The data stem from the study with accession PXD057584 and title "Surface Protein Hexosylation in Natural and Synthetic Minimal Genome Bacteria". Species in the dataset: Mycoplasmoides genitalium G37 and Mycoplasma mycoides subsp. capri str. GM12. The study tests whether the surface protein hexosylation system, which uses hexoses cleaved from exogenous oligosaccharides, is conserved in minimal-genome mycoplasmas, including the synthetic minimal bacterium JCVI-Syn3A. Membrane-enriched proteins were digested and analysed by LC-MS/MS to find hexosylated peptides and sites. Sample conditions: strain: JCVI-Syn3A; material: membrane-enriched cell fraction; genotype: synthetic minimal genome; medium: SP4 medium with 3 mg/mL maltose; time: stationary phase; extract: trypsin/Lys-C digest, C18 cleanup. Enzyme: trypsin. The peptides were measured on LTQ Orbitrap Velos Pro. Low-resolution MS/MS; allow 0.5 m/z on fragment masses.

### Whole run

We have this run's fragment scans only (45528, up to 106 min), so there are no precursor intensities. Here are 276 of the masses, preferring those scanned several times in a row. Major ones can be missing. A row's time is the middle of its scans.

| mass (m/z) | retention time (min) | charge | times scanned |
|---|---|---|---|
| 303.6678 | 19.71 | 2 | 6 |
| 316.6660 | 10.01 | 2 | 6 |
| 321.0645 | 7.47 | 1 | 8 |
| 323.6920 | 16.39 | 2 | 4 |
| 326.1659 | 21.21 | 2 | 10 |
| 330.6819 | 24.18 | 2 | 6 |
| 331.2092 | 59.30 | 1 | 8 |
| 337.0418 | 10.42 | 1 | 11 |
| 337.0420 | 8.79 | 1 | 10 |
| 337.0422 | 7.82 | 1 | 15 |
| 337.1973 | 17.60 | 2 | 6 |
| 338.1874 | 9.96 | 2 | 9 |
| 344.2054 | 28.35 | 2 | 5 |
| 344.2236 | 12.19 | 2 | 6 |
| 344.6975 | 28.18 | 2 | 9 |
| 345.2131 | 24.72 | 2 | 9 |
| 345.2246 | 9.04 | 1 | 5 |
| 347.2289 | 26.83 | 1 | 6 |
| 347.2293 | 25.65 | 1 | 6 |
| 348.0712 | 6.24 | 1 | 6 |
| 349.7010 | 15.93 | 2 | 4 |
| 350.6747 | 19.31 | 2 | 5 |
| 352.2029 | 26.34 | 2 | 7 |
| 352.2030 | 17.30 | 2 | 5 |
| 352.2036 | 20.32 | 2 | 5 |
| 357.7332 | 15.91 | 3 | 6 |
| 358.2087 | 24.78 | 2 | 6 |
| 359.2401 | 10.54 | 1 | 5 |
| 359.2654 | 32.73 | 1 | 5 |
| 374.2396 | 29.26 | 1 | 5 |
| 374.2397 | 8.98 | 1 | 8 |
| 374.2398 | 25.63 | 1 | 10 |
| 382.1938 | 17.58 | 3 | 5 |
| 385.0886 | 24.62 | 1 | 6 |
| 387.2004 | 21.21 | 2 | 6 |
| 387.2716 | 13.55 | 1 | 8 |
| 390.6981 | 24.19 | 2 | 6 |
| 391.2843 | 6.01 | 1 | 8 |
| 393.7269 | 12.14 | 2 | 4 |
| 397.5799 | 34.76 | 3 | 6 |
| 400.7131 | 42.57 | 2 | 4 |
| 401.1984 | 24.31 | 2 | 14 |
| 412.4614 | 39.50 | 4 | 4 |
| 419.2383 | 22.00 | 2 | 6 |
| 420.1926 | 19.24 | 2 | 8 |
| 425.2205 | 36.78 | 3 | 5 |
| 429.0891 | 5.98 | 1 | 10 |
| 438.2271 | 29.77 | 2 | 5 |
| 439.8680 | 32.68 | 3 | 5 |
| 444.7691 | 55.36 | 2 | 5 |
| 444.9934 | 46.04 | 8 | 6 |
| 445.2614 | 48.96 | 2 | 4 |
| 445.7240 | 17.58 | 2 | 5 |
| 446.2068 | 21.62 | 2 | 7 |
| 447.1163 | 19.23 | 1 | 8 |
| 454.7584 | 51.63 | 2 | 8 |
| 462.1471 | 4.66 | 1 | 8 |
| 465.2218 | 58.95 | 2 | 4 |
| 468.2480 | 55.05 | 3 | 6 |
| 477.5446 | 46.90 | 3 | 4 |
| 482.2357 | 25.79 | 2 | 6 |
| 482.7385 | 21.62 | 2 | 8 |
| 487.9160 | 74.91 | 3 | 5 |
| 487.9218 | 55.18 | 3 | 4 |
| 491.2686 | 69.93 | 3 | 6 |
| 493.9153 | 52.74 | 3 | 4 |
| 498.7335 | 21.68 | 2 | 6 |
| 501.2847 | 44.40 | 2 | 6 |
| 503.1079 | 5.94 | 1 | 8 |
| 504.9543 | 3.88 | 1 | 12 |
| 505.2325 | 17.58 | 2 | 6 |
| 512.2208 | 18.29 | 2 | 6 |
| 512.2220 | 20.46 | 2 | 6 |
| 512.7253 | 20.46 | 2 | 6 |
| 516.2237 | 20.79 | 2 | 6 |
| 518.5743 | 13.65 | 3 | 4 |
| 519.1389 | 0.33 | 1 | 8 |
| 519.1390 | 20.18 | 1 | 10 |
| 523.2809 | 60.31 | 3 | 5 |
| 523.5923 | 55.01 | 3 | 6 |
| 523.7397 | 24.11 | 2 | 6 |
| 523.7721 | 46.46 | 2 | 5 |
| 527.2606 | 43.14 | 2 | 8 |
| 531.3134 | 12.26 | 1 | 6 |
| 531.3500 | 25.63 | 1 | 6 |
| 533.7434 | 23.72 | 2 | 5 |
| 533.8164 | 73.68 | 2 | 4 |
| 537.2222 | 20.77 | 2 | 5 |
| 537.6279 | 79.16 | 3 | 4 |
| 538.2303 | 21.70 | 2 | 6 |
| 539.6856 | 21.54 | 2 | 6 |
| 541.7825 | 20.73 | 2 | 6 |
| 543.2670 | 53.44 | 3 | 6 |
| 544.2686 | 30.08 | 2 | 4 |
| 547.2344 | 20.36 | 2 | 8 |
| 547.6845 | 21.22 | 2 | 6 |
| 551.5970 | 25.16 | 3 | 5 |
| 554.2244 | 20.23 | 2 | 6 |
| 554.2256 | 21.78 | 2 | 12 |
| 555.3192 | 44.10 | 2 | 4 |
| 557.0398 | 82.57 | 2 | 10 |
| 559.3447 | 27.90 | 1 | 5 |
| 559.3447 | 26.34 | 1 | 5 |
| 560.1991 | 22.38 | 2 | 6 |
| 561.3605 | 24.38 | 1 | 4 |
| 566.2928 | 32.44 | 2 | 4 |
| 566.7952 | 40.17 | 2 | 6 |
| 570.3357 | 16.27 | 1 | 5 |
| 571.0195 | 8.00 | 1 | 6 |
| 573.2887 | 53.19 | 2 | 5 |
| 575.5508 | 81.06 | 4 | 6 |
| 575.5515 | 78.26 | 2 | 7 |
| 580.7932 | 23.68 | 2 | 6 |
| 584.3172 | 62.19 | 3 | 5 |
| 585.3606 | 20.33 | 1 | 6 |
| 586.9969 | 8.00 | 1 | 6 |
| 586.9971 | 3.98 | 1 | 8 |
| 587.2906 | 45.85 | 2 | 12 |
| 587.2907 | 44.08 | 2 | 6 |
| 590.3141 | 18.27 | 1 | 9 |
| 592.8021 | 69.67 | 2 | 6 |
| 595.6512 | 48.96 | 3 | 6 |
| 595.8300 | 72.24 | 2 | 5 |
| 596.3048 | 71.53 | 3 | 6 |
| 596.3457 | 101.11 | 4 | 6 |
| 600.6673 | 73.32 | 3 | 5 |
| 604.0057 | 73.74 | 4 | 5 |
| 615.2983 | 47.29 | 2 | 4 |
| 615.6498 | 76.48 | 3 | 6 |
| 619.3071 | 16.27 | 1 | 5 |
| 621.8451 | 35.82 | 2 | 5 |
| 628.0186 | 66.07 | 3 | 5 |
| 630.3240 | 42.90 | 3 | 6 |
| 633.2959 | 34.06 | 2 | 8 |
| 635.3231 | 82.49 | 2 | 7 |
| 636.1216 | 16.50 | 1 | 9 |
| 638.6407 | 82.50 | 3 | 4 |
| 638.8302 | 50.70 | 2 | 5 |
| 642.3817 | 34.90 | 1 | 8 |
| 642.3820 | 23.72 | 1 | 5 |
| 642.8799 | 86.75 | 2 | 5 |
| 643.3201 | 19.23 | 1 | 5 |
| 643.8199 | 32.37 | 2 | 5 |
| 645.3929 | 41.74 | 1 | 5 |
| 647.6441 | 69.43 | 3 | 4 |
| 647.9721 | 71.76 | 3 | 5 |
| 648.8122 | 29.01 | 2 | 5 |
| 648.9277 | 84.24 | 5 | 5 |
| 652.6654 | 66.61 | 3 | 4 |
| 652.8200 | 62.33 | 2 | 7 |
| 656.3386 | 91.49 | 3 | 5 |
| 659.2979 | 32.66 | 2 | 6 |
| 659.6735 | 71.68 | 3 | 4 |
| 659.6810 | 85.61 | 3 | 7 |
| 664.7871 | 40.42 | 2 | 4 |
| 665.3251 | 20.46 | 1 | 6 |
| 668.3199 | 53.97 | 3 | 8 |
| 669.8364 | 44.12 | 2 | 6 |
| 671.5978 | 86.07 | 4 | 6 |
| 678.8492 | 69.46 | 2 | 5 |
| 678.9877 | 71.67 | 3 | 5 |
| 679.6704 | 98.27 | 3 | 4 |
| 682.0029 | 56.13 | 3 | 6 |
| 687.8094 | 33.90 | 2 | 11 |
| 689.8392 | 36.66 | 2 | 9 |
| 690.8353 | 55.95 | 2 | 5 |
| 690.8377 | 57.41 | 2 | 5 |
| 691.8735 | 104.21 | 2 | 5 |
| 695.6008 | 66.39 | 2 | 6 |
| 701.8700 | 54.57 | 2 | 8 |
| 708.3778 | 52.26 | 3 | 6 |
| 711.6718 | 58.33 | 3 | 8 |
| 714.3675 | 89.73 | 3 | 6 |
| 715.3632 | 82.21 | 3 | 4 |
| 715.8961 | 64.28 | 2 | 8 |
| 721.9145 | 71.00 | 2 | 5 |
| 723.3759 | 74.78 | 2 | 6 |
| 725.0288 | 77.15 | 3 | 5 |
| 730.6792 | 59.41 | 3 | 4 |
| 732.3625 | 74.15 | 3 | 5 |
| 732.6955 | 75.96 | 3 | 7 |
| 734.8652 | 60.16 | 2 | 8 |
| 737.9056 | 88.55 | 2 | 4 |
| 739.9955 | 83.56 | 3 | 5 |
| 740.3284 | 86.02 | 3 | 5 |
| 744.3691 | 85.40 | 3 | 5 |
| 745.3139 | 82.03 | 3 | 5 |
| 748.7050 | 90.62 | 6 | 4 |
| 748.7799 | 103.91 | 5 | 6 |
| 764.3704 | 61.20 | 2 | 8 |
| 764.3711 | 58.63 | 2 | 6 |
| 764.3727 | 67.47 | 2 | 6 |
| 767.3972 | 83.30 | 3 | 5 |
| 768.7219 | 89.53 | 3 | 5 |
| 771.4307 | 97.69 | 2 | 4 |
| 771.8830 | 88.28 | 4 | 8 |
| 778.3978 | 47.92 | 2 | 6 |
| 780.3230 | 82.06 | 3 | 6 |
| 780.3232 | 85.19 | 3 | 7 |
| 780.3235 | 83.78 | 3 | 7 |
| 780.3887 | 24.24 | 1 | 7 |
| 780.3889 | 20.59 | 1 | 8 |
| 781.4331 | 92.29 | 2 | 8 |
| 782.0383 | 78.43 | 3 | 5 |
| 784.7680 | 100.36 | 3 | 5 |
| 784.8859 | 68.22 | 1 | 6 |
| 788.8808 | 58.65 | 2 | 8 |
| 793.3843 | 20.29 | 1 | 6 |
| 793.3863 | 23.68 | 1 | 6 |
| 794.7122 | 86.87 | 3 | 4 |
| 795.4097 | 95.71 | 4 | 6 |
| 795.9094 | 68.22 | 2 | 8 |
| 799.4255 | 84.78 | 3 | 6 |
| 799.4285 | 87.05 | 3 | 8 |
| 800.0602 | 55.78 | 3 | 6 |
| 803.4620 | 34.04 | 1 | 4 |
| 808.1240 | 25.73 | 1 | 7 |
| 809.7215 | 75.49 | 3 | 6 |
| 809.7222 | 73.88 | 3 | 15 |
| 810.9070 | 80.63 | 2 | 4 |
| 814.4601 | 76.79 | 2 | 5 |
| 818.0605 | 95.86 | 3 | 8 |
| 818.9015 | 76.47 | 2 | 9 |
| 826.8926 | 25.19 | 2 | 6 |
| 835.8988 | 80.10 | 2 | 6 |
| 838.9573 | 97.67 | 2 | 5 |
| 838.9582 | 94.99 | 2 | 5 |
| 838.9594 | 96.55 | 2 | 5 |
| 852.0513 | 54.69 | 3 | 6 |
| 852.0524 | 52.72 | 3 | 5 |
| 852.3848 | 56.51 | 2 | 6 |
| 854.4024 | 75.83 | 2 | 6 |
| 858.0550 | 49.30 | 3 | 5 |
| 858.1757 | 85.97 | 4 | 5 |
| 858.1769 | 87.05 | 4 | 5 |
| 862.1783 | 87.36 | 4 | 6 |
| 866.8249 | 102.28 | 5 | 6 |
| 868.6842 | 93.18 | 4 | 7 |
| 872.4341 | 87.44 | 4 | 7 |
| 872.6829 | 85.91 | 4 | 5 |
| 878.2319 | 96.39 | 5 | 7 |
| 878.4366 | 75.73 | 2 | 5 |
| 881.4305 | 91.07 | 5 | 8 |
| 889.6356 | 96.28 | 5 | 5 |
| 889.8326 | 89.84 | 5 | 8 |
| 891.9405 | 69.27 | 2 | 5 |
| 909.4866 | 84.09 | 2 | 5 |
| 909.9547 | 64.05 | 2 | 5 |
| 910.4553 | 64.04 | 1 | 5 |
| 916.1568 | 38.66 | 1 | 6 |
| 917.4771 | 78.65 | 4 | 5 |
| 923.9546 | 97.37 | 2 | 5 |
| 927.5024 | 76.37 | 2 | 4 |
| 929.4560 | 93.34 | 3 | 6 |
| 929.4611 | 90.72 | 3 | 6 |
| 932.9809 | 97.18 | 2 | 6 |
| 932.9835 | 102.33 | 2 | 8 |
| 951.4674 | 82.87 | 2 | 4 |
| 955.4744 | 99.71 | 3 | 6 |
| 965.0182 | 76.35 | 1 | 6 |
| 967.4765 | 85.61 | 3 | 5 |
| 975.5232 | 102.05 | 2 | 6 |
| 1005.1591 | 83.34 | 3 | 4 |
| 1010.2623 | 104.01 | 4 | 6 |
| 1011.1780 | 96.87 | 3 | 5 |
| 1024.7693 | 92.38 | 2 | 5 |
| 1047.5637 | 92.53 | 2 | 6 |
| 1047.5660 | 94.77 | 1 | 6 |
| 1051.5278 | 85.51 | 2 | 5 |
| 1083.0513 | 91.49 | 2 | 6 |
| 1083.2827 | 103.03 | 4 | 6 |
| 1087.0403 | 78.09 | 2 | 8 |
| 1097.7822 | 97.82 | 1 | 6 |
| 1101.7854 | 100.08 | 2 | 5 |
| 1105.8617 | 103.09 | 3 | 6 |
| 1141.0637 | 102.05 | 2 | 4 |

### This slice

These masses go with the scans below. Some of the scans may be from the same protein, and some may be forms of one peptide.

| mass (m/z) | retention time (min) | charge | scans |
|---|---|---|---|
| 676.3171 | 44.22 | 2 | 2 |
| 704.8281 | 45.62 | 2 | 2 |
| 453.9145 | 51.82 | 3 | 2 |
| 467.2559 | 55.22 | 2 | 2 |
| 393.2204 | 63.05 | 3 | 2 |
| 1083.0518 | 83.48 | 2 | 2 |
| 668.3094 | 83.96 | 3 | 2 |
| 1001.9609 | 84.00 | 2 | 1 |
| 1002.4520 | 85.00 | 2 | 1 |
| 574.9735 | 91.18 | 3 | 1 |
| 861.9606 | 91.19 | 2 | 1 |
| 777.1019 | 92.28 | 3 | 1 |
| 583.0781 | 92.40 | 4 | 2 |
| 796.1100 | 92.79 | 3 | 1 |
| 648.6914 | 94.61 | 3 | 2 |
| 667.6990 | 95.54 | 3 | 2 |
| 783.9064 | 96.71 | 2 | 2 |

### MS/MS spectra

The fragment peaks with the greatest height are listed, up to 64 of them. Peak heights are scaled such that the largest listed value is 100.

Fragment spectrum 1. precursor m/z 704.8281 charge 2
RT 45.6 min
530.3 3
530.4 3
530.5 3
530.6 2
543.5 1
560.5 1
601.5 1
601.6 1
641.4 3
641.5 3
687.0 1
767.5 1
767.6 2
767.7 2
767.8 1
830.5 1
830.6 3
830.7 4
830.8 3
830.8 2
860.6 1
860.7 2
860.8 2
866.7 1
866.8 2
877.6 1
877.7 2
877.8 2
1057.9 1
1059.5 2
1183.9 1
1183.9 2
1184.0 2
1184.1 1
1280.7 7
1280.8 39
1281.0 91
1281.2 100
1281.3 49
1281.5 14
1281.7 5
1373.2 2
Matches:
1. GAPPGYVGYEEGGR (very low)
Protein: IstB-like ATP binding family protein (TS59_0675, A0AAE2JTN0, Mycoplasma mycoides), if the peptide is right
Peaks accounted for:
1184.0  y11
1281.0  y12
530.4  y5-NH3

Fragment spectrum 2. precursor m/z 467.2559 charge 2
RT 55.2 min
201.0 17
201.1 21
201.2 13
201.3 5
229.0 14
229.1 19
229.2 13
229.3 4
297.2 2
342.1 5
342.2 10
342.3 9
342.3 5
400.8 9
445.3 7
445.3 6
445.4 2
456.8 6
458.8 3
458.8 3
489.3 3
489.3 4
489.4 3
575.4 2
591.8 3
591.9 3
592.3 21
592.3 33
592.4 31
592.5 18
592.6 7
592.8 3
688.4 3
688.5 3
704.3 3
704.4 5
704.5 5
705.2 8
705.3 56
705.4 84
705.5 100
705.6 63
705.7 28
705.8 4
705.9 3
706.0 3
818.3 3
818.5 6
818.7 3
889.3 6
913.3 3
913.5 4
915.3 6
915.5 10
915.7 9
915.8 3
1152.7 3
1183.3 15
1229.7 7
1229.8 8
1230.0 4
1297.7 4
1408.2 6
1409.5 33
Matches:
1. DILFNSPK (high)
Protein: IstB-like ATP binding family protein (TS59_0675, A0AAE2JTN0, Mycoplasma mycoides)
Peaks accounted for:
445.3  y4
592.3  y5
705.5  y6
818.5  y7
229.1  b2
342.2  b3
489.3  b4
688.4  y6-NH3
400.8  y7-H2O++
201.1  a2

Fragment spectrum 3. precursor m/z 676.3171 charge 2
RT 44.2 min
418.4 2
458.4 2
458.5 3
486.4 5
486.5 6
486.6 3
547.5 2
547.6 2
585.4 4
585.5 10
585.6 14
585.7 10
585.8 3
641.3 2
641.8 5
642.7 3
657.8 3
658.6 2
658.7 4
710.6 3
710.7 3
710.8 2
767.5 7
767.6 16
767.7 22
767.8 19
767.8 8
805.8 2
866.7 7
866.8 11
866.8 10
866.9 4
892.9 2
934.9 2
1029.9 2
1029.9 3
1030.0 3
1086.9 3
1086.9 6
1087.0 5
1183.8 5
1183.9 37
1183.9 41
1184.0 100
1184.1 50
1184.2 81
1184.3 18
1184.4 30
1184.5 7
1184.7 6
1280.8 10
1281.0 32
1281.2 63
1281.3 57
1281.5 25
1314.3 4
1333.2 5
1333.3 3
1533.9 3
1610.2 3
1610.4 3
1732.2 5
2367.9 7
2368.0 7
Matches:
1. APPGYVGYEEGGR (moderate)
Protein: IstB-like ATP binding family protein (TS59_0675, A0AAE2JTN0, Mycoplasma mycoides), if the peptide is right
Peaks accounted for:
418.4  y4
547.5  y5
710.7  y6
767.7  y7
866.8  y8
1029.9  y9
1086.9  y10
1184.0  y11
1281.0  y12
486.5  b5
585.6  b6
805.8  b8
934.9  b9
458.5  a5

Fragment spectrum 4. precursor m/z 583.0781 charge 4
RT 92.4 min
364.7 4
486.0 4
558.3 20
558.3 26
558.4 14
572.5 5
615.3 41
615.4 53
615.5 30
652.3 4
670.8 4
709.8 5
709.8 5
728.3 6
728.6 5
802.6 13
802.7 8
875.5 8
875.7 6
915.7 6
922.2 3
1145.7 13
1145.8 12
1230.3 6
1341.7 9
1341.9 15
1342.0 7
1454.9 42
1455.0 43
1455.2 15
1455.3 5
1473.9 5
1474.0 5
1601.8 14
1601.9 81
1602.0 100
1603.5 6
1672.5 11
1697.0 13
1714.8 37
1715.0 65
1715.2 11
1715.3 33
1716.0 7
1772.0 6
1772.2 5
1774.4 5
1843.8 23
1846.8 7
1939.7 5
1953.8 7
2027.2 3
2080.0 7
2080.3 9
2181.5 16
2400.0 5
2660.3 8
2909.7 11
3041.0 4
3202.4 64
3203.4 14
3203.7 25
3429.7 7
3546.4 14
Matches:
1. SGIKNPDKPIGSFLFLGPTGVGK (high)
Protein: IstB-like ATP binding family protein (TS59_0675, A0AAE2JTN0, Mycoplasma mycoides)
Peaks accounted for:
558.3  y6
615.4  y7
875.5  y9
915.7  y18++
1341.9  b13
1455.0  b14
1602.0  b15
1715.0  b16
1772.0  b17
2027.2  b20
709.8  b21+++
1697.0  b16-H2O

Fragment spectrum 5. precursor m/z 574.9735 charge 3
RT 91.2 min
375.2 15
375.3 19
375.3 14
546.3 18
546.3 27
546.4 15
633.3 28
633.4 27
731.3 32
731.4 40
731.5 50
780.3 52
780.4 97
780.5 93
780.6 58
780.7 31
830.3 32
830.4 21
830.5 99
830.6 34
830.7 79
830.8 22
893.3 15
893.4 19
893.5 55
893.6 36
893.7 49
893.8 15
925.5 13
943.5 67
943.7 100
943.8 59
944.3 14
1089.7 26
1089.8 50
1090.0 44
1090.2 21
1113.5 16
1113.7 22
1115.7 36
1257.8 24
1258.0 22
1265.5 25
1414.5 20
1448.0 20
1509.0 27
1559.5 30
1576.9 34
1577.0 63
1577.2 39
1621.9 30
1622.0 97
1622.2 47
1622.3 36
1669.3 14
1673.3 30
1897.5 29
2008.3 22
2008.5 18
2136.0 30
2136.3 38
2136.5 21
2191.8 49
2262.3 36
Matches:
1. RNPYSIVLFDEIEK (high)
Protein: IstB-like ATP binding family protein (TS59_0675, A0AAE2JTN0, Mycoplasma mycoides)
Peaks accounted for:
633.3  y5
780.4  y6
893.5  y7
731.5  b6
830.5  b7
943.7  b8
546.3  b9++
1448.0  b12
1577.0  b13
925.5  b8-H2O

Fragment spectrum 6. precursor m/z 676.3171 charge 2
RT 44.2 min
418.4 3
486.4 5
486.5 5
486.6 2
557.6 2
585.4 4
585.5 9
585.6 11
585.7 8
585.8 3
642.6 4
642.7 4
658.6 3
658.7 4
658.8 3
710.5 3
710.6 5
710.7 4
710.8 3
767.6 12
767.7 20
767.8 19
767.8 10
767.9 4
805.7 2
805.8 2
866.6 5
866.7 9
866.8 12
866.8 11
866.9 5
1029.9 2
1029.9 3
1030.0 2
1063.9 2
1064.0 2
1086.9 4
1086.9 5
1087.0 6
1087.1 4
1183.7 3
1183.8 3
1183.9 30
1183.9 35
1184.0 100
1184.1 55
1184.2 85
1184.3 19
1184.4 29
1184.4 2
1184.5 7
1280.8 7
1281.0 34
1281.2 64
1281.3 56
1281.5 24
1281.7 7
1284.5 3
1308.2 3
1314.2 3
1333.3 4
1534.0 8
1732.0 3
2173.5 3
Matches:
1. APPGYVGYEEGGR (high)
Protein: IstB-like ATP binding family protein (TS59_0675, A0AAE2JTN0, Mycoplasma mycoides)
Peaks accounted for:
418.4  y4
710.6  y6
767.7  y7
866.8  y8
1029.9  y9
1086.9  y10
1184.0  y11
1281.0  y12
486.5  b5
585.6  b6
642.7  b7
805.7  b8
1063.9  b10
557.6  a6

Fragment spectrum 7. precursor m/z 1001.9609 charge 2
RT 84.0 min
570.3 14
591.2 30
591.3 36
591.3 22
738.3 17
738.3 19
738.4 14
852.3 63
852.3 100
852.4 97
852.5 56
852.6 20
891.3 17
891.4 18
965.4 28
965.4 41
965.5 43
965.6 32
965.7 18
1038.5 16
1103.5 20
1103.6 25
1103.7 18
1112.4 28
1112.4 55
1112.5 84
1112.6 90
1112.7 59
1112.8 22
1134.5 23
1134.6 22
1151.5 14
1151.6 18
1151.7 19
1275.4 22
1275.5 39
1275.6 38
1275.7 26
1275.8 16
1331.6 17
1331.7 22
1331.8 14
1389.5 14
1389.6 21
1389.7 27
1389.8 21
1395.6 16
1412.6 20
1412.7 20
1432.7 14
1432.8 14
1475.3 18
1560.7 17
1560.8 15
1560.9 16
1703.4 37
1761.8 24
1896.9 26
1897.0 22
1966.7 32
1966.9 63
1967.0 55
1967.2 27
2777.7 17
Matches:
1. LQDEQNYFINFSEEAR (very high)
Protein: IstB-like ATP binding family protein (TS59_0675, A0AAE2JTN0, Mycoplasma mycoides)
Peaks accounted for:
591.3  y5
738.3  y6
852.3  y7
965.5  y8
1112.6  y9
1275.5  y10
1389.7  y11
1761.8  y14
891.4  b7
1038.5  b8
1151.7  b9
1412.7  b11
1134.5  b9-NH3
1395.6  b11-NH3

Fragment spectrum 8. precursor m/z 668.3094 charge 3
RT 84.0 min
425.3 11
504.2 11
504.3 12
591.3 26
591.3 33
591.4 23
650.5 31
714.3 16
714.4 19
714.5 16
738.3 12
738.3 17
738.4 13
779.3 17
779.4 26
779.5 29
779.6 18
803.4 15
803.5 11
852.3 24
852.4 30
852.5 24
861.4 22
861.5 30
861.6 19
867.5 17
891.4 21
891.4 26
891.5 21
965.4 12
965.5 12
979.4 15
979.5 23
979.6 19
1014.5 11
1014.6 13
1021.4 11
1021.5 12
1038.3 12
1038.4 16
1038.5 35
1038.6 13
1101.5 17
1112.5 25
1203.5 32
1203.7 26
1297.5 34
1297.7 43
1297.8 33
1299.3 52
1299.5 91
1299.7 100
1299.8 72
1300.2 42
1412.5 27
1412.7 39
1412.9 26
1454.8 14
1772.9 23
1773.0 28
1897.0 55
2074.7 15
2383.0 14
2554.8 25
The same neutral mass as scan 7, in a different charge state and at about the same time. Shared peaks include scan 7's b7, b8, b11, y5, y6, y7, y8 and y9.
Matches:
1. LQDEQNYFINFSEEAR (high)
Protein: IstB-like ATP binding family protein (TS59_0675, A0AAE2JTN0, Mycoplasma mycoides)
Peaks accounted for:
504.3  y4
591.3  y5
738.3  y6
852.4  y7
965.4  y8
1112.5  y9
891.4  b7
1038.5  b8
1412.7  b11
1021.4  b8-NH3

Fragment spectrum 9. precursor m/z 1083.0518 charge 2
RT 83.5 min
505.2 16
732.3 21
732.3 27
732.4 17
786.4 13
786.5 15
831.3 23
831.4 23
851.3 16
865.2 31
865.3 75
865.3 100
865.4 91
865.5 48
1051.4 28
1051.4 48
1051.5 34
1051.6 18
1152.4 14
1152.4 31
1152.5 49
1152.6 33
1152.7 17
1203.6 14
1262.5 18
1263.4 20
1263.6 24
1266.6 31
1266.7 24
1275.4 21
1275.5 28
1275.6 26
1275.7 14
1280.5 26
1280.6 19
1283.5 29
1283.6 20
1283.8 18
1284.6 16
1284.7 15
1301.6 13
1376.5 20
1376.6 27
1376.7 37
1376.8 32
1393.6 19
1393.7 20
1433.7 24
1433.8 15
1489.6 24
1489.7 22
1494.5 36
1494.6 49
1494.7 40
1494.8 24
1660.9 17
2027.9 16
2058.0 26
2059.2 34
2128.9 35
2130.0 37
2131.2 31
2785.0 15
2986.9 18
Matches:
1. IASQYLLTSDELVQVDDQK (high)
Protein: IstB-like ATP binding family protein (TS59_0675, A0AAE2JTN0, Mycoplasma mycoides)
Peaks accounted for:
505.2  y4
732.3  y6
831.3  y7
1275.5  y11
1376.7  y12
1489.6  y13
1433.7  b13
1660.9  b15
1203.6  b11-H2O

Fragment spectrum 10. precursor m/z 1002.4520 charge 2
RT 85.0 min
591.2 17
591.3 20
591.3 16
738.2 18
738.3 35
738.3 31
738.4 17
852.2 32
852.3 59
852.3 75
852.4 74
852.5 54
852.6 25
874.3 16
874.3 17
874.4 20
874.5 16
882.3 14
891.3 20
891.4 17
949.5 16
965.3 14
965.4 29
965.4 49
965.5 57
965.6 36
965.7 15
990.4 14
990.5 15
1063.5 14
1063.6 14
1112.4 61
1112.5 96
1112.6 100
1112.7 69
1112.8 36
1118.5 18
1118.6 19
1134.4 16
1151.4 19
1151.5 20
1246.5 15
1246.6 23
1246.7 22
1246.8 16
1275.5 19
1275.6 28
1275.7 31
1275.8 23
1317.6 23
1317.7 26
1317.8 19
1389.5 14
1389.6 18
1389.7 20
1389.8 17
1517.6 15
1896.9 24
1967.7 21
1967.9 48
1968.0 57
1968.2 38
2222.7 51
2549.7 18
Matches:
1. LQDEQNYFINFSEEAR selected as M+1 (low)
2. LQ[+0.9840]DEQNYFINFSEEAR (very low)
3. LQDEQ[+0.9840]NYFINFSEEAR (very low)
Deamidation and a 13C precursor both add about 1 Da.
Protein: IstB-like ATP binding family protein (TS59_0675, A0AAE2JTN0, Mycoplasma mycoides)
Peaks accounted for (top candidate):
591.3  y5
738.3  y6
852.3  y7
965.5  y8
1112.6  y9
1275.7  y10
1389.7  y11
1517.6  y12
891.3  b7
1151.5  b9
874.4  b7-NH3
1134.4  b9-NH3

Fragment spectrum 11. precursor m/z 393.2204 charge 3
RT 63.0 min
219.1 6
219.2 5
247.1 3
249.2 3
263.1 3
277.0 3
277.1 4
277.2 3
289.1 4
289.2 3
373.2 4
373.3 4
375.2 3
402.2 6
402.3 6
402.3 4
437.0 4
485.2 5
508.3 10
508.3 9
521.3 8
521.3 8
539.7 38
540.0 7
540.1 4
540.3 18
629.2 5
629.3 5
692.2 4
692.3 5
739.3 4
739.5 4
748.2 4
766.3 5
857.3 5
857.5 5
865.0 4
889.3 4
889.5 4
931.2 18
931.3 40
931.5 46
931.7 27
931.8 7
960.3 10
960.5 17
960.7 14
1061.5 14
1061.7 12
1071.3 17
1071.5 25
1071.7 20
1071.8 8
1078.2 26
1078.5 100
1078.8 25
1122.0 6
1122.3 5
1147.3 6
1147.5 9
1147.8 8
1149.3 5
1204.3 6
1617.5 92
Matches:
1. VFRPEFLNR (moderate)
Protein: IstB-like ATP binding family protein (TS59_0675, A0AAE2JTN0, Mycoplasma mycoides), if the peptide is right
Peaks accounted for:
289.1  y2
402.2  y3
931.5  y7
1078.5  y8
539.7  y8++
247.1  b2
629.3  b5
889.5  b7
1061.5  y8-NH3
219.1  a2
375.2  a3

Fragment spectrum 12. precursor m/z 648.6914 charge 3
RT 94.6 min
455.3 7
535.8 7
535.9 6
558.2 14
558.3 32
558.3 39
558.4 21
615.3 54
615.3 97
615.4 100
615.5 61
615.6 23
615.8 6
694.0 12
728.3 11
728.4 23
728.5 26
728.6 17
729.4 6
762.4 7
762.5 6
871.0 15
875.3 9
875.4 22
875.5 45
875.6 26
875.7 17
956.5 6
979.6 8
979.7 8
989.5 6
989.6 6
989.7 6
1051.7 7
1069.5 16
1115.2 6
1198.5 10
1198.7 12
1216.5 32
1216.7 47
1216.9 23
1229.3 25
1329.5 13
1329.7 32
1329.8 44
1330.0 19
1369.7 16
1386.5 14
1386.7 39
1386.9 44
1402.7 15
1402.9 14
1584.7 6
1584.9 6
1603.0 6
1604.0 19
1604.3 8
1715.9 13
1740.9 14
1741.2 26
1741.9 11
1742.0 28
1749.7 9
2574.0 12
Against scan 4, the neutral mass is about 385.23 Da lighter. Shared peaks include that scan's y6, y7 and y9. Shifted by that mass: that scan's b13 to 956.5 (b9 here), b14 to 1069.5 (b10 here), b15 to 1216.7 (b11 here), b16 to 1329.8 (b12 here), b17 to 1386.9 (b13 here).
Matches:
1. NPDKPIGSFLFLGPTGVGK (high)
Protein: IstB-like ATP binding family protein (TS59_0675, A0AAE2JTN0, Mycoplasma mycoides)
Peaks accounted for:
558.3  y6
615.4  y7
728.5  y8
875.5  y9
455.3  b4
956.5  b9
1069.5  b10
1216.7  b11
1329.8  b12
1386.9  b13
694.0  b13++
1584.7  b15
1741.2  b17
871.0  b17++
1051.7  b10-H2O
1198.7  b11-H2O
1369.7  b13-NH3

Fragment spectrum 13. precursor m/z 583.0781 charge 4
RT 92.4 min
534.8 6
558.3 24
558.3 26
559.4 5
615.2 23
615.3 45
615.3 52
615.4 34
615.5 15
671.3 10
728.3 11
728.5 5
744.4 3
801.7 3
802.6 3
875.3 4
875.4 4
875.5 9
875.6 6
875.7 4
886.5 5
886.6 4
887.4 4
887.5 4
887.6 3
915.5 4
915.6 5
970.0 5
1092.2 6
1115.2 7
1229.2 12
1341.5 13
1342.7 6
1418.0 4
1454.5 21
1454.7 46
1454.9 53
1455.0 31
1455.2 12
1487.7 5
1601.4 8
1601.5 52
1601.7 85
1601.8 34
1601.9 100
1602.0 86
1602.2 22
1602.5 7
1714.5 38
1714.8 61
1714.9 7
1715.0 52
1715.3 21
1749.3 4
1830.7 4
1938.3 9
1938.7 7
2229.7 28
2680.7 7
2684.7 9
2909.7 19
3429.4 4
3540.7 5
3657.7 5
The same precursor as scan 4 and at about the same time. Shared peaks include that scan's b13, b14, b15, b16, y6, y7, y9 and y18++.
Matches:
1. SGIKNPDKPIGSFLFLGPTGVGK (high)
Protein: IstB-like ATP binding family protein (TS59_0675, A0AAE2JTN0, Mycoplasma mycoides)
Peaks accounted for:
558.3  y6
615.3  y7
728.3  y8
875.5  y9
915.6  y18++
1341.5  b13
671.3  b13++
1454.9  b14
1601.9  b15
801.7  b15++
534.8  b15+++
1714.8  b16
886.5  b17++
1092.2  b22++
559.4  y6 13C
1342.7  b13 13C

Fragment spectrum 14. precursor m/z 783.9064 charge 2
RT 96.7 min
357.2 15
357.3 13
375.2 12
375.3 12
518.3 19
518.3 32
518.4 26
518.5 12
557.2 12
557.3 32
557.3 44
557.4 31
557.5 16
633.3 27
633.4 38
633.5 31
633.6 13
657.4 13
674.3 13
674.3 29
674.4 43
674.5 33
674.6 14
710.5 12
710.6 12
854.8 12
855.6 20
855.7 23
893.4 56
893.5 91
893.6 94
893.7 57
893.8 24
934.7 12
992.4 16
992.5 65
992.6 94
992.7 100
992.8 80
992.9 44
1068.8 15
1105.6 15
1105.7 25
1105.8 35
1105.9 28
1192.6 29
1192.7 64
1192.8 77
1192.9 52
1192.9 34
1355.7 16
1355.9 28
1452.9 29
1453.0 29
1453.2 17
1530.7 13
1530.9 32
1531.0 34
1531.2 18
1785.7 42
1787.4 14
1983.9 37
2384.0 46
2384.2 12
Against scan 5, this peptide measures about 156.10 Da lighter. Recurring here: that scan's y5 and y7. Shifted by that mass: that scan's b7 to 674.4 (b6 here).
Matches:
1. NPYSIVLFDEIEK (high)
Protein: IstB-like ATP binding family protein (TS59_0675, A0AAE2JTN0, Mycoplasma mycoides)
Peaks accounted for:
518.3  y4
633.4  y5
893.6  y7
992.7  y8
1105.8  y9
1192.8  y10
1355.9  y11
1452.9  y12
375.2  b3
674.4  b6
934.7  b8
357.2  b3-H2O
557.3  b5-H2O
657.4  b6-NH3

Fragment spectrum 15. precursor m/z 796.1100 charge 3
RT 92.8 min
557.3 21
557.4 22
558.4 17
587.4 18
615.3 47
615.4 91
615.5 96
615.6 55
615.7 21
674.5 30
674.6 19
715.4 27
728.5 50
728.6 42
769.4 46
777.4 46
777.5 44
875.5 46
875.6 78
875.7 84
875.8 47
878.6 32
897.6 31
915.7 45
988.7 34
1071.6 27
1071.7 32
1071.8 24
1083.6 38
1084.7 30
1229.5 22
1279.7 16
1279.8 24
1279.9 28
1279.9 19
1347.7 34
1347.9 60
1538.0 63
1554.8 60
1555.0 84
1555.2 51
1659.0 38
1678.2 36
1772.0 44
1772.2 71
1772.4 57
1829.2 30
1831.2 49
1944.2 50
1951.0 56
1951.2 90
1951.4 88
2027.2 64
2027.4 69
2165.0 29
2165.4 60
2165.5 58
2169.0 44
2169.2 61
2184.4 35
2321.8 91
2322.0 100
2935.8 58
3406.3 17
Against scan 4, this peptide measures about 57.02 Da heavier. Recurring here: scan 4's y7 and y9. Shifted by that mass: that scan's b15 to 1659.0, b16 to 1772.2, b17 to 1829.2.
Matches:
1. [+57.0215]-SGIKNPDKPIGSFLFLGPTGVGK (moderate)
Protein: IstB-like ATP binding family protein (TS59_0675, A0AAE2JTN0, Mycoplasma mycoides), if the peptide is right
Peaks accounted for:
615.5  y7
728.5  y8
875.7  y9
988.7  y10
1279.9  y13
1944.2  y19
557.4  b5
769.4  b7
897.6  b8
1659.0  b15
1772.2  b16
1829.2  b17
2027.4  b19

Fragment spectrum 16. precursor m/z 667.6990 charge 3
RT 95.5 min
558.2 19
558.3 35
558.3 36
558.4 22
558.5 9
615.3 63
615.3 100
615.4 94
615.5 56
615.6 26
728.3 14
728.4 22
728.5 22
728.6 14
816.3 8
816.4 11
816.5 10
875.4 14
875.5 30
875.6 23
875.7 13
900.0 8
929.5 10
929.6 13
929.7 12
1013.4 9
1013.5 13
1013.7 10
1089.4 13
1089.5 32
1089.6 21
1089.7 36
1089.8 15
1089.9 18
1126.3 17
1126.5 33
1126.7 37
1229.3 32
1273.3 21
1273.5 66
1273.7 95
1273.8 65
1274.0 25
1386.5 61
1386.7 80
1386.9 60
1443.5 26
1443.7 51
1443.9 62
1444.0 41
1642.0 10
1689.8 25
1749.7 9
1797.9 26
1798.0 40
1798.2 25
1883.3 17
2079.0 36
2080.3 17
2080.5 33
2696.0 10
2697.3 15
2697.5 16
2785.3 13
Matches:
1. [+57.0215]-NPDKPIGSFLFLGPTGVGK (very low)
Protein: IstB-like ATP binding family protein (TS59_0675, A0AAE2JTN0, Mycoplasma mycoides), if the peptide is right
Peaks accounted for:
558.3  y6
615.3  y7
728.4  y8
875.5  y9
1013.5  b9
1126.7  b10
1273.7  b11
1386.7  b12
1443.9  b13
1642.0  b15
1798.0  b17

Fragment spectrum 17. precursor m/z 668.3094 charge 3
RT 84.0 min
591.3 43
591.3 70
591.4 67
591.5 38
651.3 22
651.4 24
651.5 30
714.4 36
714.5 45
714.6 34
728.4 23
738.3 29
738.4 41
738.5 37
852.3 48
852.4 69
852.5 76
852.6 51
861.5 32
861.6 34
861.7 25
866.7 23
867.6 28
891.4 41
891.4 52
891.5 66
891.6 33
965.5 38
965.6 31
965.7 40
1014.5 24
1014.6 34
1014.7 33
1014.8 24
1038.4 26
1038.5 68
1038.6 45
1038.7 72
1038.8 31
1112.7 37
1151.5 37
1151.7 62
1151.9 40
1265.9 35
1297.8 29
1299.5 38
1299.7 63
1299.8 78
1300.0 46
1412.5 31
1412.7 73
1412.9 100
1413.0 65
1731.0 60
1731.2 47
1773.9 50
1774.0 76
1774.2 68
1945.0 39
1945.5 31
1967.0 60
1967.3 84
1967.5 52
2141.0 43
Same precursor as scan 8 and at about the same time. The peaks in common include scan 8's b7, b8, b11, y5, y6, y7, y8 and y9.
Matches:
1. LQDEQNYFINFSEEAR (high)
Protein: IstB-like ATP binding family protein (TS59_0675, A0AAE2JTN0, Mycoplasma mycoides)
Peaks accounted for:
591.3  y5
738.4  y6
852.5  y7
965.7  y8
1112.7  y9
728.4  b6
891.5  b7
1038.7  b8
1151.7  b9
1265.9  b10
1412.9  b11

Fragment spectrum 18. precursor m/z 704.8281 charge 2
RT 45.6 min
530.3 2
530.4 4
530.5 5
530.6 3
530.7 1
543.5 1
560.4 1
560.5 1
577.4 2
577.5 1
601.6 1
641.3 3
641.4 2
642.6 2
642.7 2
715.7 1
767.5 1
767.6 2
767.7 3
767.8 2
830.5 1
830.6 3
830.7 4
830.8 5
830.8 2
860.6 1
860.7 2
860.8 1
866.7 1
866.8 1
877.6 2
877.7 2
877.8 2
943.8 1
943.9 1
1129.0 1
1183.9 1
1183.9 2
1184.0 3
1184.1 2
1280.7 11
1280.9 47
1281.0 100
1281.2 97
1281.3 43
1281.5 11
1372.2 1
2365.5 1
Matches: unknown

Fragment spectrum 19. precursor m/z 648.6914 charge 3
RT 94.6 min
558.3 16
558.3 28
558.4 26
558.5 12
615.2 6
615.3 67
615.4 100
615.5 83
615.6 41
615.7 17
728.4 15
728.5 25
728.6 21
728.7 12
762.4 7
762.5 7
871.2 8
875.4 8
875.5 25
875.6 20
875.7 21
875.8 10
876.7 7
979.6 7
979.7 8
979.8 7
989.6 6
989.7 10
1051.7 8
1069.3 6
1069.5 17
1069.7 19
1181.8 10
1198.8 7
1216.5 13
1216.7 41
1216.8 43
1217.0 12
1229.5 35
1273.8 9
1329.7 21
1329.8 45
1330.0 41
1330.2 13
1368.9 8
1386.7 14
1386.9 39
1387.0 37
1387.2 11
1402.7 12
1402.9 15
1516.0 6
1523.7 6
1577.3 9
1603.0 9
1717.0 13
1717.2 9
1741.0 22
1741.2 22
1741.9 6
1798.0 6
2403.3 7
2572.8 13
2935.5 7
Same precursor as scan 12 and at about the same time. Recurring here: scan 12's b12, b13, b17, b17++, y6, y7, y8 and y9.
Matches:
1. NPDKPIGSFLFLGPTGVGK (high)
Protein: IstB-like ATP binding family protein (TS59_0675, A0AAE2JTN0, Mycoplasma mycoides)
Peaks accounted for:
558.3  y6
615.4  y7
728.5  y8
875.5  y9
1069.7  b10
1216.8  b11
1329.8  b12
1386.9  b13
1741.2  b17
871.2  b17++
1798.0  b18
1051.7  b10-H2O
1198.8  b11-H2O
1368.9  b13-H2O

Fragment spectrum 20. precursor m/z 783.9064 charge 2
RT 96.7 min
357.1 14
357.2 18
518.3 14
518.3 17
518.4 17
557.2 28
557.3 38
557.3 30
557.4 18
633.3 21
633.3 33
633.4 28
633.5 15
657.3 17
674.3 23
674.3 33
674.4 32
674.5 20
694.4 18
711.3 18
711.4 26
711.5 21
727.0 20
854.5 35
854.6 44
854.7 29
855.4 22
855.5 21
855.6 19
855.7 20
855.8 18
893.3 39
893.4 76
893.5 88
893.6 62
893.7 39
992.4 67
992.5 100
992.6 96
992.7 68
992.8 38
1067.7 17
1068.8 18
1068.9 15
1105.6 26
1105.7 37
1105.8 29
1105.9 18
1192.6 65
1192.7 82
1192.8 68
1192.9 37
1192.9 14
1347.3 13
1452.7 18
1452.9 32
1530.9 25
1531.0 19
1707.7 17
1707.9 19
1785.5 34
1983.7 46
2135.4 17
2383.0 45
Same precursor as scan 14 and at about the same time. Recurring here: scan 14's b6, y4, y5, y7, y8, y9, y10 and y12.
Matches:
1. NPYSIVLFDEIEK (very high)
Protein: IstB-like ATP binding family protein (TS59_0675, A0AAE2JTN0, Mycoplasma mycoides)
Peaks accounted for:
518.4  y4
633.3  y5
893.5  y7
992.5  y8
1105.7  y9
1192.7  y10
1452.9  y12
727.0  y12++
674.3  b6
357.2  b3-H2O
557.3  b5-H2O
657.3  b6-NH3

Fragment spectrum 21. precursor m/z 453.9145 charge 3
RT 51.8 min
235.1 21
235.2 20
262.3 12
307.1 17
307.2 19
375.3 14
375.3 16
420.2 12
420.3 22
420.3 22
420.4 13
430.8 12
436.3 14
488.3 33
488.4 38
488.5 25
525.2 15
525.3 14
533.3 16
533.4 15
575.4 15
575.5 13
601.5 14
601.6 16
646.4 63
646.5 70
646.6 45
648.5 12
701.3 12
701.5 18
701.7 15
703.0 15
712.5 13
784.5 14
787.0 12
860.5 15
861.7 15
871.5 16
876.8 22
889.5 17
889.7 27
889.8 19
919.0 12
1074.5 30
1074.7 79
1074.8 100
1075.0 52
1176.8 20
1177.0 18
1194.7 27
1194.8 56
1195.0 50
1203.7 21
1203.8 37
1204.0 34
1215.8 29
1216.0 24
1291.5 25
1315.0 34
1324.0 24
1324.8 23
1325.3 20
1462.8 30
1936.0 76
Matches:
1. SGIKNPDKPIGSF (very low)
Protein: IstB-like ATP binding family protein (TS59_0675, A0AAE2JTN0, Mycoplasma mycoides), if the peptide is right
Peaks accounted for:
648.5  y6
860.5  y8
430.8  y8++
1215.8  y11
712.5  b7
1194.8  b12
1176.8  b12-H2O

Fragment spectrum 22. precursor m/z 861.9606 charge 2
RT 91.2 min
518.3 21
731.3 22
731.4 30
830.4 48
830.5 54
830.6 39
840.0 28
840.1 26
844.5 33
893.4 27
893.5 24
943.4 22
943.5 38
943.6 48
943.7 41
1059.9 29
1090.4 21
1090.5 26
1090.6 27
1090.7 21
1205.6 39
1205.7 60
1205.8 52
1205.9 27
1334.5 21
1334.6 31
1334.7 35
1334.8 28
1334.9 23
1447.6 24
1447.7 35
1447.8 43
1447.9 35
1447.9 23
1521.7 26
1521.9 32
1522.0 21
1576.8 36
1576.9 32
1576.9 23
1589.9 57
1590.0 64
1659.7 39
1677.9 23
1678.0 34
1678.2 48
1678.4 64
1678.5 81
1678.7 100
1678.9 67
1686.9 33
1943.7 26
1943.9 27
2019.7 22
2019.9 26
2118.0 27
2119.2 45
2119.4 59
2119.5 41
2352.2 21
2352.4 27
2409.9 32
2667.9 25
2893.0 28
Same neutral mass as scan 5, at another charge and at about the same time. Recurring here: scan 5's b6, b7, b8, b12, b13 and y7.
Matches:
1. RNPYSIVLFDEIEK (high)
Protein: IstB-like ATP binding family protein (TS59_0675, A0AAE2JTN0, Mycoplasma mycoides)
Peaks accounted for:
518.3  y4
893.4  y7
731.4  b6
830.5  b7
943.6  b8
1090.6  b9
1205.7  b10
1334.7  b11
1447.8  b12
1576.8  b13

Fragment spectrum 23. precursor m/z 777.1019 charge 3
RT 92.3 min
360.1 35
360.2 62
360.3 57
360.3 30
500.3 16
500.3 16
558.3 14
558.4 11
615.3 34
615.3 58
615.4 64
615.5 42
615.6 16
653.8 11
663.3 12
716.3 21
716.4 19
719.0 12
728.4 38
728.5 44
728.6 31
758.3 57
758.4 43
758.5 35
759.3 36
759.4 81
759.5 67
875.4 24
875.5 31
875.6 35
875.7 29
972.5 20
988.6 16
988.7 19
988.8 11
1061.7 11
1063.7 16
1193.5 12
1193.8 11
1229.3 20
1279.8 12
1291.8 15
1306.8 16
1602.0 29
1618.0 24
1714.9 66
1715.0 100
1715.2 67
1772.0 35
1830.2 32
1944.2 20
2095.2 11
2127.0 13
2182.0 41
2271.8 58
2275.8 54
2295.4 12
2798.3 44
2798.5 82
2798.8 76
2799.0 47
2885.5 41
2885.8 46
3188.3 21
Same neutral mass as scan 4, at another charge and at about the same time. Recurring here: that scan's b15, b16, b17, y6, y7 and y9.
Matches:
1. SGIKNPDKPIGSFLFLGPTGVGK (very high)
Protein: IstB-like ATP binding family protein (TS59_0675, A0AAE2JTN0, Mycoplasma mycoides)
Peaks accounted for:
360.2  y4
558.3  y6
615.4  y7
728.5  y8
875.6  y9
988.7  y10
1279.8  y13
1618.0  y16
1830.2  y18
1944.2  y19
972.5  y19++
500.3  b5
1602.0  b15
1715.0  b16
1772.0  b17
1063.7  b21++
719.0  b14-H2O++

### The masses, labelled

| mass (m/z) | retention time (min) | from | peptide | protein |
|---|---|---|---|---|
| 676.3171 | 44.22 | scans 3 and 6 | APPGYVGYEEGGR | IstB-like ATP binding family protein (A0AAE2JTN0) |
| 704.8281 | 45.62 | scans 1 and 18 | GAPPGYVGYEEGGR (only a guess) | IstB-like ATP binding family protein (A0AAE2JTN0), if the peptide is right |
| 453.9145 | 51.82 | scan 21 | SGIKNPDKPIGSF (only a guess) | IstB-like ATP binding family protein (A0AAE2JTN0), if the peptide is right |
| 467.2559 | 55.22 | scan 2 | DILFNSPK | IstB-like ATP binding family protein (A0AAE2JTN0) |
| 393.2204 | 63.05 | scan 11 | VFRPEFLNR (uncertain) | IstB-like ATP binding family protein (A0AAE2JTN0), if the peptide is right |
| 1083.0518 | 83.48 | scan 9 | IASQYLLTSDELVQVDDQK | IstB-like ATP binding family protein (A0AAE2JTN0) |
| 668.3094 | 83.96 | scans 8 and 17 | LQDEQNYFINFSEEAR | IstB-like ATP binding family protein (A0AAE2JTN0) |
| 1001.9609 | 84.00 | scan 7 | LQDEQNYFINFSEEAR | IstB-like ATP binding family protein (A0AAE2JTN0) |
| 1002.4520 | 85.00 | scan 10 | LQDEQNYFINFSEEAR selected as M+1 (uncertain) | IstB-like ATP binding family protein (A0AAE2JTN0) |
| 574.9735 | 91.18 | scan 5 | RNPYSIVLFDEIEK | IstB-like ATP binding family protein (A0AAE2JTN0) |
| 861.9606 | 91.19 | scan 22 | RNPYSIVLFDEIEK | IstB-like ATP binding family protein (A0AAE2JTN0) |
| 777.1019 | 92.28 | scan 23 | SGIKNPDKPIGSFLFLGPTGVGK | IstB-like ATP binding family protein (A0AAE2JTN0) |
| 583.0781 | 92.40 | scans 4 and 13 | SGIKNPDKPIGSFLFLGPTGVGK | IstB-like ATP binding family protein (A0AAE2JTN0) |
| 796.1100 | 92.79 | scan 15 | [+57.0215]-SGIKNPDKPIGSFLFLGPTGVGK (uncertain) | IstB-like ATP binding family protein (A0AAE2JTN0), if the peptide is right |
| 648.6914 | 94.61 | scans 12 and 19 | NPDKPIGSFLFLGPTGVGK | IstB-like ATP binding family protein (A0AAE2JTN0) |
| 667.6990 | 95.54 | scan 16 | [+57.0215]-NPDKPIGSFLFLGPTGVGK (only a guess) | IstB-like ATP binding family protein (A0AAE2JTN0), if the peptide is right |
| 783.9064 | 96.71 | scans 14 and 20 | NPYSIVLFDEIEK | IstB-like ATP binding family protein (A0AAE2JTN0) |

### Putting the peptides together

- Scans 2, 4, 5, 6, 7, 8, 9, 10, 12, 13, 14, 17, 19, 20, 22 and 23: 8 peptides of IstB-like ATP binding family protein (TS59_0675, A0AAE2JTN0, Mycoplasma mycoides). These scans cover residues 441-463, 472-479, 501-513, 520-533, 572-590 and 636-651 of its 713 residues. Scans 1, 3, 11, 15, 16 and 21 may belong here too.